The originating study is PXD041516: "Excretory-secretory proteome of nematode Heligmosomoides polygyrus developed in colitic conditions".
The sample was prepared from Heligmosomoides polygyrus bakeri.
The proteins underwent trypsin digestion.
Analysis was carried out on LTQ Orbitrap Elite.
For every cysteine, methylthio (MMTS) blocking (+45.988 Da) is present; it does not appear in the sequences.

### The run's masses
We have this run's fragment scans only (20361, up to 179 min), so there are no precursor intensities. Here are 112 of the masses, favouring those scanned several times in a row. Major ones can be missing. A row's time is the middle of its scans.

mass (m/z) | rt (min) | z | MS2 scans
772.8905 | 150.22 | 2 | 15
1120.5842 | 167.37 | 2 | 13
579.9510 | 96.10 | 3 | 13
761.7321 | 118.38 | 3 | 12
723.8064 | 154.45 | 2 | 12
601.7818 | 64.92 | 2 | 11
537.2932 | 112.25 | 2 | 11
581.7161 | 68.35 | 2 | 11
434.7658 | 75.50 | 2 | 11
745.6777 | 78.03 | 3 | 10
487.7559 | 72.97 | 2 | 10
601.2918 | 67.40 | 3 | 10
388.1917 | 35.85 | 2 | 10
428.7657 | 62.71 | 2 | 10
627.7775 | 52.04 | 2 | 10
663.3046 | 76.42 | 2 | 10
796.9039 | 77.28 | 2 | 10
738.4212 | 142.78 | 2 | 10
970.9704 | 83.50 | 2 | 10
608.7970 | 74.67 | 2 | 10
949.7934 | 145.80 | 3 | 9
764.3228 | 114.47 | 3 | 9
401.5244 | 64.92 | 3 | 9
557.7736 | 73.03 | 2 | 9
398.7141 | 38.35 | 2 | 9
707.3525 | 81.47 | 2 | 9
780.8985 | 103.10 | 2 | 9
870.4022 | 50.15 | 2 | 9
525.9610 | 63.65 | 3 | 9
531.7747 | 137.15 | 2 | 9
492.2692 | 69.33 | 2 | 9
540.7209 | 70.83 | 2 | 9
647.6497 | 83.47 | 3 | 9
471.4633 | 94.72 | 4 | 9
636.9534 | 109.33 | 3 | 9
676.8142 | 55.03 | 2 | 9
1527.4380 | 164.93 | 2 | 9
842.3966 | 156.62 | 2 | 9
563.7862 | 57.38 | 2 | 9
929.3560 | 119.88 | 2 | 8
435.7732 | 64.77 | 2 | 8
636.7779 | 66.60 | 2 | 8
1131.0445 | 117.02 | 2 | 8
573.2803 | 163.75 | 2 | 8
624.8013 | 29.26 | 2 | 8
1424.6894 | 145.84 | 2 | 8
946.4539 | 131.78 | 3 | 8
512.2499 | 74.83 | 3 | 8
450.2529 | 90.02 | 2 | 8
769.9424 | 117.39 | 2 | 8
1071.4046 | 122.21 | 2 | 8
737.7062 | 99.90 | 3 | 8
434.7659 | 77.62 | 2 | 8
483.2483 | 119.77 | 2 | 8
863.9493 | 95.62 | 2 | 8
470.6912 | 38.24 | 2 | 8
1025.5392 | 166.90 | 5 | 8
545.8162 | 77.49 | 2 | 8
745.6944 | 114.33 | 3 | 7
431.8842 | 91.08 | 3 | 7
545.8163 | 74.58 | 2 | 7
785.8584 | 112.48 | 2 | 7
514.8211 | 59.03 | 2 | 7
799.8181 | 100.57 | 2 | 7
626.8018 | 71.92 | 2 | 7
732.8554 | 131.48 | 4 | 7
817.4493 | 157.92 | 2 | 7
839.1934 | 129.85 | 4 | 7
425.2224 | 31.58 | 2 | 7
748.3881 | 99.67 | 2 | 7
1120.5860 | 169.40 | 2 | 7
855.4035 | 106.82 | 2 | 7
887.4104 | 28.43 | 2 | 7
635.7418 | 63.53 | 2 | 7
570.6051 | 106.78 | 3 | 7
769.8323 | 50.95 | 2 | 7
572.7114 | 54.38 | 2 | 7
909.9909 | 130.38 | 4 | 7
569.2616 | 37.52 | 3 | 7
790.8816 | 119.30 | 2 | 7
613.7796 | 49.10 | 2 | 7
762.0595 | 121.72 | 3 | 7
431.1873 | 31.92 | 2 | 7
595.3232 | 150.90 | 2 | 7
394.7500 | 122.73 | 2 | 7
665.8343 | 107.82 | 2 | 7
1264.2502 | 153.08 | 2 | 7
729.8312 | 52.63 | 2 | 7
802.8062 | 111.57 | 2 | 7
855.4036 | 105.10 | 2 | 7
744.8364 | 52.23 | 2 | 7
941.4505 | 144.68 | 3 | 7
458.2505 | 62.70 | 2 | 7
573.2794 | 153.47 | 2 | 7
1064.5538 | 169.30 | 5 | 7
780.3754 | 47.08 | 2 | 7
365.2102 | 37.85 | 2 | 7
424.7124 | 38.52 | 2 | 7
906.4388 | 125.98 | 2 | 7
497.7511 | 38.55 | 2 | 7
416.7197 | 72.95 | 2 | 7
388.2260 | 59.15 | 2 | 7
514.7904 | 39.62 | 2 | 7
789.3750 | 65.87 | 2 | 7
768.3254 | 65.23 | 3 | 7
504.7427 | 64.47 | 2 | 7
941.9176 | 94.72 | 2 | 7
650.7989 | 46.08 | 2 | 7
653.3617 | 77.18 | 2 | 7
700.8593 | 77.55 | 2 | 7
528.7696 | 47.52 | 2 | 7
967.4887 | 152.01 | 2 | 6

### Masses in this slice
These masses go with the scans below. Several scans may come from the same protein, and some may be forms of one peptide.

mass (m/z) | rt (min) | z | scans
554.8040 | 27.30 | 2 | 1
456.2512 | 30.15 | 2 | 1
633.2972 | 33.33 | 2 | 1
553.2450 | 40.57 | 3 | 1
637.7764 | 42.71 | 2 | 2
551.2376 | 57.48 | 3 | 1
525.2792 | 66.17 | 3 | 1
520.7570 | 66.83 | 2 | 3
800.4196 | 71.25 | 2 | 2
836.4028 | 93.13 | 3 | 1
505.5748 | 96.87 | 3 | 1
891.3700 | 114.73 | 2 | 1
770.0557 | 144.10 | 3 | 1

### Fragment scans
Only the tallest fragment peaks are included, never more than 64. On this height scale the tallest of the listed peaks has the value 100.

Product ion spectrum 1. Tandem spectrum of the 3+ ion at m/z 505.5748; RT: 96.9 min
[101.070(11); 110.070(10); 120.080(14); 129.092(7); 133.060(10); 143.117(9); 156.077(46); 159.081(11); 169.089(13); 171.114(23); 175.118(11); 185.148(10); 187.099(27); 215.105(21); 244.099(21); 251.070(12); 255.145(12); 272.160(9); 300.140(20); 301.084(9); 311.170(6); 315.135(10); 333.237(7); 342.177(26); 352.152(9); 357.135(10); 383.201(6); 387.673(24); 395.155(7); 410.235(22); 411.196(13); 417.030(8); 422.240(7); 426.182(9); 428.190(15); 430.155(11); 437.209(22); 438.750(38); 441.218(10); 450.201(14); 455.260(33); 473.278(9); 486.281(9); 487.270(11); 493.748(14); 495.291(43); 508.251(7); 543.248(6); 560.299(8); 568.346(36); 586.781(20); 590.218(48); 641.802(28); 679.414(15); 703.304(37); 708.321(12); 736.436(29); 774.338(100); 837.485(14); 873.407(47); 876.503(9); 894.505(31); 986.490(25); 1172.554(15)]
Putative IDs:
- VDQGELVAICHER [firm]
Ions assigned: 101.07 (Q immonium); 110.07 (H immonium); 175.12 (y1); 215.11 (b2); 352.15 (y5++); 387.67 (y6++); 430.16 (DQGE internal); 437.21 (y7++); 441.22 (y3); 493.75 (y8++); 586.78 (y10++); 590.22 (y4); 641.80 (y11-H2O++); 703.30 (y5); 708.32 (y12++); 774.34 (y6); 873.41 (y7); 986.49 (y8); 1172.55 (y10)

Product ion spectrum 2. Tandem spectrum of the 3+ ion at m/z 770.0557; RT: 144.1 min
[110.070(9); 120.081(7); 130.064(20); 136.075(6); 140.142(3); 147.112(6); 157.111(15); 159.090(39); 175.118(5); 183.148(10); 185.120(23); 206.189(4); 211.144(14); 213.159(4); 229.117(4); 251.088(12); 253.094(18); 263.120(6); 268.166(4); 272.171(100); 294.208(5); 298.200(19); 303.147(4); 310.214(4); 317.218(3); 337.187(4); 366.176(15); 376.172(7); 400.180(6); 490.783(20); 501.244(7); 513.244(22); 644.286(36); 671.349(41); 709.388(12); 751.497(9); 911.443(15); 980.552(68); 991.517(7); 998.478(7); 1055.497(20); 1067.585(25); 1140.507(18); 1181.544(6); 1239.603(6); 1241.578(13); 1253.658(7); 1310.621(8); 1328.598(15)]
Putative IDs:
- DHIFMPGLSGWSPLVGINDPR [firm]
Ions assigned: 110.07 (H immonium); 120.08 (F immonium); 159.09 (W immonium); 175.12 (y1); 183.15 (PL-CO internal); 211.14 (PL internal); 213.16 (LV internal); 253.09 (b2); 268.17 (PGL internal); 272.17 (y2); 310.21 (PLV internal); 366.18 (b3); 376.17 (FMP internal); 400.18 (GIND internal); 490.78 (y9++); 501.24 (y4); 513.24 (b4); 644.29 (b5); 671.35 (y6); 911.44 (b8); 980.55 (y9); 998.48 (b9); 1055.50 (b10); 1067.59 (y10); 1241.58 (b11); 1253.66 (y11); 1328.60 (b12)

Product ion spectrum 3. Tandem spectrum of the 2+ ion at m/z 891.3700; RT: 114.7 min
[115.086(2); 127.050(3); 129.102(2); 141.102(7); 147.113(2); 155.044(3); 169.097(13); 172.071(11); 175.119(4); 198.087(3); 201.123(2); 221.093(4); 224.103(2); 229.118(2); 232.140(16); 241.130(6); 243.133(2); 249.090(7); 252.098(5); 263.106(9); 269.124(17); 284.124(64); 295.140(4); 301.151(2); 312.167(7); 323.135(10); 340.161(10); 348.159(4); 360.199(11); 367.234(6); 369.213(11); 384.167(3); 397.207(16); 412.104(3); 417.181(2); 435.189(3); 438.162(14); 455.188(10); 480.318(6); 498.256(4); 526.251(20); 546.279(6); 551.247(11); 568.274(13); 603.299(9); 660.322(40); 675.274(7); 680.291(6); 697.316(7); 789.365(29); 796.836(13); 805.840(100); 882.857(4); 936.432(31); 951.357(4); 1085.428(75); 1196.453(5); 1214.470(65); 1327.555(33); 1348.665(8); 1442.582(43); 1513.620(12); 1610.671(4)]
Putative IDs:
- GNPADLECFEGGWQGR [firm]
Ions assigned: 141.10 (PA-CO internal); 155.04 (b2-NH3); 169.10 (PA internal); 172.07 (b2); 175.12 (y1); 201.12 (DL-CO internal); 229.12 (DL internal); 232.14 (y2); 241.13 (a3); 243.13 (LE internal); 252.10 (b3-NH3); 269.12 (b3); 284.12 (PAD internal); 312.17 (a4); 323.14 (b4-NH3); 340.16 (b4); 360.20 (y3); 397.21 (PADL internal); 438.16 (b5-NH3); 455.19 (b5); 526.25 (PADLE internal); 546.28 (y4); 551.25 (b6-NH3); 568.27 (b6); 603.30 (y5); 660.32 (y6); 680.29 (b7-NH3); 697.32 (b7); 789.37 (y7); 796.84 (y14-H2O++); 805.84 (y14++); 882.86 (parent-NH3++); 936.43 (y8); 1085.43 (y9); 1196.45 (y10-H2O); 1214.47 (y10); 1327.56 (y11); 1442.58 (y12); 1513.62 (y13); 1610.67 (y14)

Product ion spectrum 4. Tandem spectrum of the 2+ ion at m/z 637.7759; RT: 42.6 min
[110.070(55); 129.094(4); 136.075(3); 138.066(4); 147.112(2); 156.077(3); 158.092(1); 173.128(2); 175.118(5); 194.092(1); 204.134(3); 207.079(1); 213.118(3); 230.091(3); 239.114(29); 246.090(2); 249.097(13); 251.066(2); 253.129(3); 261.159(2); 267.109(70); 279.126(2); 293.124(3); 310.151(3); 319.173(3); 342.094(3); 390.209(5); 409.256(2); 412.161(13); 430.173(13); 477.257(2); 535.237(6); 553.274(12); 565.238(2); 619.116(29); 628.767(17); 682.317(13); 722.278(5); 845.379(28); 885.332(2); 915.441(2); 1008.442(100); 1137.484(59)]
Putative IDs:
- HEYYEYAGSR [firm]
Ions assigned: 110.07 (H immonium); 136.08 (Y immonium); 158.09 (y1-NH3); 175.12 (y1); 239.11 (a2); 249.10 (b2-H2O); 267.11 (b2); 319.17 (y3); 390.21 (y4); 412.16 (b3-H2O); 430.17 (b3); 553.27 (y5); 628.77 (parent-H2O++); 682.32 (y6); 722.28 (b5); 845.38 (y7); 885.33 (b6); 1008.44 (y8); 1137.48 (y9)

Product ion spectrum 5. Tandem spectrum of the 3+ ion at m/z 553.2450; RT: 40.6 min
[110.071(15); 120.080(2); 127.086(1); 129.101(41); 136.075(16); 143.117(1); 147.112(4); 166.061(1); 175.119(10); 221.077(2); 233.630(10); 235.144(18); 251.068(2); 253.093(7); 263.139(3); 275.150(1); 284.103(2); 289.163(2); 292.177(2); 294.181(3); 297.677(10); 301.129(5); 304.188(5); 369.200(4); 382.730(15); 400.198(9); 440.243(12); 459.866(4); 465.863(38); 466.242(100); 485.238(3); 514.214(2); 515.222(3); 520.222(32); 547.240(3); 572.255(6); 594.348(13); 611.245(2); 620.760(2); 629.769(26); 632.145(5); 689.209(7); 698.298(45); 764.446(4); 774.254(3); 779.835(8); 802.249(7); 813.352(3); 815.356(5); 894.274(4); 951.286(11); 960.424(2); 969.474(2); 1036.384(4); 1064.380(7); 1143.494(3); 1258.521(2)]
Putative IDs:
- VYHDCDDGIKPGHR [firm]
Ions assigned: 110.07 (H immonium); 136.08 (Y immonium); 175.12 (y1); 233.63 (y4++); 235.14 (a2); 253.09 (HD internal); 263.14 (b2); 289.16 (y5-NH3++); 297.68 (y5++); 301.13 (YH internal); 369.20 (y3); 382.73 (y7++); 400.20 (b3); 440.24 (y8++); 515.22 (b4); 520.22 (y13+++); 547.24 (parent-H2O+++); 572.26 (y10++); 594.35 (y5); 620.76 (y11-H2O++); 629.77 (y11++); 698.30 (y12++); 764.45 (y7); 779.84 (y13++); 894.27 (b7); 1036.38 (a9); 1064.38 (b9); 1143.49 (y10); 1258.52 (y11)

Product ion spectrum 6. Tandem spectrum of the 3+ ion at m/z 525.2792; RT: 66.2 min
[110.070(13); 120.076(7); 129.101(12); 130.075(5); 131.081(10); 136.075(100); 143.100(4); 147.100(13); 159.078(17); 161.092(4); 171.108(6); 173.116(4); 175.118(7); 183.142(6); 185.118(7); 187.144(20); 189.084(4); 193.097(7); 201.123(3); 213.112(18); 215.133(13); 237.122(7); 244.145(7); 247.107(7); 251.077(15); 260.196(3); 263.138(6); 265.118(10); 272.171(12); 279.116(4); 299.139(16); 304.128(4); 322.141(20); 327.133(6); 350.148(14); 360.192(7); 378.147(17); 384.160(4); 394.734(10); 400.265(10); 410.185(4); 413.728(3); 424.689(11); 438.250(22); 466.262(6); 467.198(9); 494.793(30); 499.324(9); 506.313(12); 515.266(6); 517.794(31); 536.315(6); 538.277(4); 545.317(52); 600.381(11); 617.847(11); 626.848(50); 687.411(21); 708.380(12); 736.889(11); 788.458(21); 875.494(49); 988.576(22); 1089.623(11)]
Putative IDs:
- TGYYTLSTSTVKPR [firm]
Ions assigned: 131.08 (a2); 136.08 (Y immonium); 159.08 (b2); 175.12 (y1); 201.12 (LS internal); 237.12 (YT-CO internal); 247.11 (YT-H2O internal); 265.12 (YT internal); 272.17 (y2); 299.14 (YY-CO internal); 304.13 (b3-H2O); 322.14 (b3); 327.13 (YY internal); 394.73 (y7++); 400.27 (y3); 438.25 (y8++); 494.79 (y9++); 536.32 (y10-H2O++); 545.32 (y10++); 600.38 (y5); 617.85 (y11-H2O++); 626.85 (y11++); 687.41 (y6); 708.38 (y12++); 736.89 (y13++); 788.46 (y7); 875.49 (y8); 988.58 (y9); 1089.62 (y10)

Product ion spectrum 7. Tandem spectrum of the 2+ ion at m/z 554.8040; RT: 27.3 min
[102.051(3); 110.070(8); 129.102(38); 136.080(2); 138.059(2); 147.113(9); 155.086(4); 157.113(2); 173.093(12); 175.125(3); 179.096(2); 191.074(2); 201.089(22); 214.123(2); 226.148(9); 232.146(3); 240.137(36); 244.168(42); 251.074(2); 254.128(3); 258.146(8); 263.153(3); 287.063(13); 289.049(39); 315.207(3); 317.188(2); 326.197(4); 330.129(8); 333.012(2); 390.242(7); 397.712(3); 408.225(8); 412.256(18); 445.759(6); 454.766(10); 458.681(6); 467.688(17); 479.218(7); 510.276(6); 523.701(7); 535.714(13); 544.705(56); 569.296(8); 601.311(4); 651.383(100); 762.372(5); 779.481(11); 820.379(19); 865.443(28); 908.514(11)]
Putative IDs:
- AEEKPAAPAPK [firm]
Ions assigned: 129.10 (y1-H2O); 147.11 (y1); 173.09 (a2); 201.09 (b2); 240.14 (PAA internal); 244.17 (y2); 258.15 (EK internal); 315.21 (y3); 326.20 (y7++); 330.13 (b3); 390.24 (y8++); 397.71 (b8++); 408.23 (PAAPA internal); 412.26 (y4); 445.76 (y9-H2O++); 454.77 (y9++); 510.28 (y10-H2O++); 651.38 (y7); 779.48 (y8); 865.44 (b9); 908.51 (y9)

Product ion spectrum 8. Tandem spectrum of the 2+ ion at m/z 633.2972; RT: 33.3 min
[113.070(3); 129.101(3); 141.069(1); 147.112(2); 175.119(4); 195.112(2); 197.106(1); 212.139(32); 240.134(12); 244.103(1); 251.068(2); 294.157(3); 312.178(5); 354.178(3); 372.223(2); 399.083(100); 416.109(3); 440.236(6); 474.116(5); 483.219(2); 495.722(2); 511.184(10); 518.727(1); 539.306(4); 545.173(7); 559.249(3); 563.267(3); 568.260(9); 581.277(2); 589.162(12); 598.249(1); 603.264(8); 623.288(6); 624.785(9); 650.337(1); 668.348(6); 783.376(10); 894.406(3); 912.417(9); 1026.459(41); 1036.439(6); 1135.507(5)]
Putative IDs: unidentified

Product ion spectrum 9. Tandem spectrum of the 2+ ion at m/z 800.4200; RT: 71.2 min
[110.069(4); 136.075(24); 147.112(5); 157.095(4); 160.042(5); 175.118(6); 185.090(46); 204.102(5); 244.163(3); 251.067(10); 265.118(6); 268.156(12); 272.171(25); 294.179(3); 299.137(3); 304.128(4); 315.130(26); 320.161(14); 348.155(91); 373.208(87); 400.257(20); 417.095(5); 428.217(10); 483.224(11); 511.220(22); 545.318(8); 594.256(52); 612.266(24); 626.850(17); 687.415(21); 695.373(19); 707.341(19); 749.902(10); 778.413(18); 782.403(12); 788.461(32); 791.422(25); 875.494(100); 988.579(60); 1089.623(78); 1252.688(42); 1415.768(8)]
Relative to scan 6, this peptide measures about 26.01 Da heavier. Shared peaks include scan 6's y2, y6, y7, y8, y9, y10, y10++ and y11++. Shifted by that mass: scan 6's b2 to 185.09, b3 to 348.16.
Putative IDs:
- (+26.02)-TGYYTLSTSTVKPR [fair]
Ions assigned: 136.08 (Y immonium); 157.10 (a2); 175.12 (y1); 185.09 (b2); 265.12 (YT internal); 272.17 (y2); 320.16 (a3); 348.16 (b3); 483.22 (a4); 511.22 (b4); 545.32 (y10++); 594.26 (b5-H2O); 612.27 (b5); 626.85 (y11++); 687.42 (y6); 707.34 (b6-H2O); 788.46 (y7); 791.42 (parent-H2O++); 875.49 (y8); 988.58 (y9); 1089.62 (y10); 1252.69 (y11)

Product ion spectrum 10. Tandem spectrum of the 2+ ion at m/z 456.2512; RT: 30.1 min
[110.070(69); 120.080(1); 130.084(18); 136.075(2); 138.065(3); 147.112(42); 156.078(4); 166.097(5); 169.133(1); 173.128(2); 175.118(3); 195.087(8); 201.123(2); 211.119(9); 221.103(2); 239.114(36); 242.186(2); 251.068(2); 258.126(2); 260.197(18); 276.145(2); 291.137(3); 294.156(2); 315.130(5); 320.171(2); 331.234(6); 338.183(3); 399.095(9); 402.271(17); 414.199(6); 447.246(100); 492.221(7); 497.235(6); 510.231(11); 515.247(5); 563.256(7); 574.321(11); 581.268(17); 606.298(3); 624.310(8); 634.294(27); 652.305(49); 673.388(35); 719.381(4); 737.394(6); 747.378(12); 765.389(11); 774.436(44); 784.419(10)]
Putative IDs:
- HTVGDAAIK [firm]
Ions assigned: 110.07 (H immonium); 130.08 (y1-NH3); 147.11 (y1); 173.13 (TV-CO internal); 201.12 (TV internal); 211.12 (a2); 221.10 (b2-H2O); 239.11 (b2); 242.19 (y2-H2O); 260.20 (y2); 291.14 (b6++); 315.13 (GDAA internal); 320.17 (b3-H2O); 331.23 (y3); 338.18 (b3); 402.27 (y4); 447.25 (parent-H2O++); 492.22 (b5-H2O); 510.23 (b5); 563.26 (b6-H2O); 574.32 (y6); 581.27 (b6); 624.31 (a7); 634.29 (b7-H2O); 652.31 (b7); 673.39 (y7); 737.39 (a8); 747.38 (b8-H2O); 765.39 (b8); 774.44 (y8)

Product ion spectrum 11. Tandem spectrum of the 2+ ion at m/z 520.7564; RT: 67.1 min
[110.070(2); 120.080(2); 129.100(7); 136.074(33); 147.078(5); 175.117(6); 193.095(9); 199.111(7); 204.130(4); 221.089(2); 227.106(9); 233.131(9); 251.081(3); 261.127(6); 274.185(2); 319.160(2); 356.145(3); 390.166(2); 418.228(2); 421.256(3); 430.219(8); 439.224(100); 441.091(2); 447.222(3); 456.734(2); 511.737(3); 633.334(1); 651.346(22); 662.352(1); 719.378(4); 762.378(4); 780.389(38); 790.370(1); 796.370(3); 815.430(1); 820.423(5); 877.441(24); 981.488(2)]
Putative IDs:
- YPEETFVR [good]
Ions assigned: 120.08 (F immonium); 136.07 (Y immonium); 175.12 (y1); 233.13 (a2); 261.13 (b2); 274.19 (y2); 356.15 (PEE internal); 390.17 (b3); 421.26 (y3); 430.22 (y7-H2O++); 439.22 (y7++); 633.33 (y5-H2O); 651.35 (y5); 762.38 (y6-H2O); 780.39 (y6); 877.44 (y7)

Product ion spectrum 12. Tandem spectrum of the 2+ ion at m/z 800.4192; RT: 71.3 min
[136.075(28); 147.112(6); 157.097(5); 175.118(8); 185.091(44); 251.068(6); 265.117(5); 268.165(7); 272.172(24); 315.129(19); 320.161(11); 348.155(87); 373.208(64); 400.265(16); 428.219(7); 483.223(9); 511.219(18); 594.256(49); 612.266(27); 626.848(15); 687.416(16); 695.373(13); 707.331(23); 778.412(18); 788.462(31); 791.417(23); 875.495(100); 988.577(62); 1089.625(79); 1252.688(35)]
Compared with scan 6, the neutral mass is about 26.01 Da heavier. The peaks in common include scan 6's y2, y3, y6, y7, y8, y9, y10 and y11++. Moved by the same mass: that scan's b2 to 185.09, b3 to 348.16.
Putative IDs:
- (+26.02)-TGYYTLSTSTVKPR [good]
Ions assigned: 136.08 (Y immonium); 157.10 (a2); 175.12 (y1); 185.09 (b2); 265.12 (YT internal); 272.17 (y2); 320.16 (a3); 348.16 (b3); 400.27 (y3); 483.22 (a4); 511.22 (b4); 594.26 (b5-H2O); 612.27 (b5); 626.85 (y11++); 687.42 (y6); 788.46 (y7); 791.42 (parent-H2O++); 875.50 (y8); 988.58 (y9); 1089.63 (y10); 1252.69 (y11)

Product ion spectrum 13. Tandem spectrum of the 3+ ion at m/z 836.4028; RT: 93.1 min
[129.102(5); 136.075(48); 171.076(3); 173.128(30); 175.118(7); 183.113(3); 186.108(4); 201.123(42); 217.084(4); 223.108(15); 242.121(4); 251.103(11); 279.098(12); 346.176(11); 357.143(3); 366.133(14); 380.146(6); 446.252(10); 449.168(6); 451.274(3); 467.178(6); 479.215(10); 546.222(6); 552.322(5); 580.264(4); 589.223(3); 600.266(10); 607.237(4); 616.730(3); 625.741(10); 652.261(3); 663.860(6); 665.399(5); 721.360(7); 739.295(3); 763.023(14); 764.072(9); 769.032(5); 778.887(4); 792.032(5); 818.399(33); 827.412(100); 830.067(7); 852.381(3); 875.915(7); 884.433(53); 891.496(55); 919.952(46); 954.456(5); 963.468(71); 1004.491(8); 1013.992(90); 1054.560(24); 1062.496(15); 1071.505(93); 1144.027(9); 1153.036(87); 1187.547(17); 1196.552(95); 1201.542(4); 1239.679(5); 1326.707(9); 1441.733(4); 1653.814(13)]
Putative IDs:
- ISYDTSANPDDSGKYPELTYIR picked at isotope +2 [firm]
Ions assigned: 136.08 (Y immonium); 173.13 (a2); 175.12 (y1); 183.11 (b2-H2O); 201.12 (b2); 217.08 (DT internal); 223.11 (SY-CO internal); 251.10 (SY internal); 279.10 (YD internal); 346.18 (b3-H2O); 366.13 (SYD internal); 380.15 (YDT internal); 446.25 (y7++); 467.18 (SYDT internal); 479.22 (b4); 580.26 (b5); 600.27 (PDDSGK internal); 663.86 (y11++); 665.40 (y5); 769.03 (y20+++); 778.89 (y13++); 818.40 (y14-H2O++); 827.41 (y14++); 852.38 (b8); 875.92 (y15-NH3++); 884.43 (y15++); 891.50 (y7); 919.95 (y16++); 954.46 (y17-H2O++); 963.47 (y17++); 1013.99 (y18++); 1054.56 (y8); 1062.50 (y19-H2O++); 1071.51 (y19++); 1144.03 (y20-H2O++); 1153.04 (y20++); 1187.55 (y21-H2O++); 1196.55 (y21++); 1239.68 (y10); 1326.71 (y11); 1441.73 (y12); 1653.81 (y14)

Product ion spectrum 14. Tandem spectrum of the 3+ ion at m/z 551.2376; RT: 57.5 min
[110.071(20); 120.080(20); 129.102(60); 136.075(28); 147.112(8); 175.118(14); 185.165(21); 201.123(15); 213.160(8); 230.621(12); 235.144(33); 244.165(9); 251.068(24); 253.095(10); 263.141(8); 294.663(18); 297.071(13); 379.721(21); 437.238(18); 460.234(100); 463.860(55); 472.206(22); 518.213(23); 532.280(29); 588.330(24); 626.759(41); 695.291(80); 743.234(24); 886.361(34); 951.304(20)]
Putative IDs:
- VYHDCDDGIKPGMR [firm]
Ions assigned: 110.07 (H immonium); 136.08 (Y immonium); 175.12 (y1); 230.62 (y4++); 235.14 (a2); 253.10 (HD internal); 263.14 (b2); 379.72 (y7++); 437.24 (y8++); 460.23 (y4); 463.86 (y12+++); 518.21 (y13+++); 588.33 (y5); 626.76 (y11++); 695.29 (y12++); 951.30 (b8)

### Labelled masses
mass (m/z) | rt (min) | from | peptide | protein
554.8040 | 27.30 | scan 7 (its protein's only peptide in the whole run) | AEEKPAAPAPK | Calponin-homology (CH) domain-containing protein (A0A3P7YPV2) (rests on one peptide)
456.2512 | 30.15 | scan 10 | HTVGDAAIK | Transforming growth factor beta mimic 6 (A0A2P1IQ80)
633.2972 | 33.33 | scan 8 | unknown | -
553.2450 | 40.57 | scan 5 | VYHDCDDGIKPGHR | Transthyretin-like family protein (A0A3P8DR89)
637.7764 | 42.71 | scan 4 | HEYYEYAGSR | Transforming growth factor beta mimic 7 (A0A2P1IQ85)
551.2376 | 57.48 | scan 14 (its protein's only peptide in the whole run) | VYHDCDDGIKPGMR | Transthyretin-like family protein (A0A183G0D1) (rests on one peptide)
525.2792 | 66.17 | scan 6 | TGYYTLSTSTVKPR | Transforming growth factor beta mimic 7 (A0A2P1IQ85)
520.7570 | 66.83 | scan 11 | YPEETFVR | Transforming growth factor beta mimic 6 (A0A2P1IQ80)
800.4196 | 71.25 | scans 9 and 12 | (+26.02)-TGYYTLSTSTVKPR | Transforming growth factor beta mimic 7 (A0A2P1IQ85)
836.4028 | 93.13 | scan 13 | ISYDTSANPDDSGKYPELTYIR picked at isotope +2 | Transforming growth factor beta mimic 7 (A0A2P1IQ85)
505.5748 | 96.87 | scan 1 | VDQGELVAICHER | Transforming growth factor beta mimic 7 (A0A2P1IQ85)
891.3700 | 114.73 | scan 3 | GNPADLECFEGGWQGR | Transforming growth factor beta mimic 7 (A0A2P1IQ85)
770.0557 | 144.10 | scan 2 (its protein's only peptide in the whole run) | DHIFMPGLSGWSPLVGINDPR | purine-nucleoside phosphorylase (A0A183GKM8) (rests on one peptide)

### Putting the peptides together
- Scans 1, 3, 4, 6, 12 and 13: 5 peptides of Transforming growth factor beta mimic 7 (A0A2P1IQ85). These scans cover residues 120-141, 190-199, 231-243, 369-382 and 561-576 of its 599 residues. Scan 9 may belong here too.
- Scans 10 and 11: 2 peptides of Transforming growth factor beta mimic 6 (A0A2P1IQ80). These scans cover residues 39-47 and 139-146 of its 254 residues.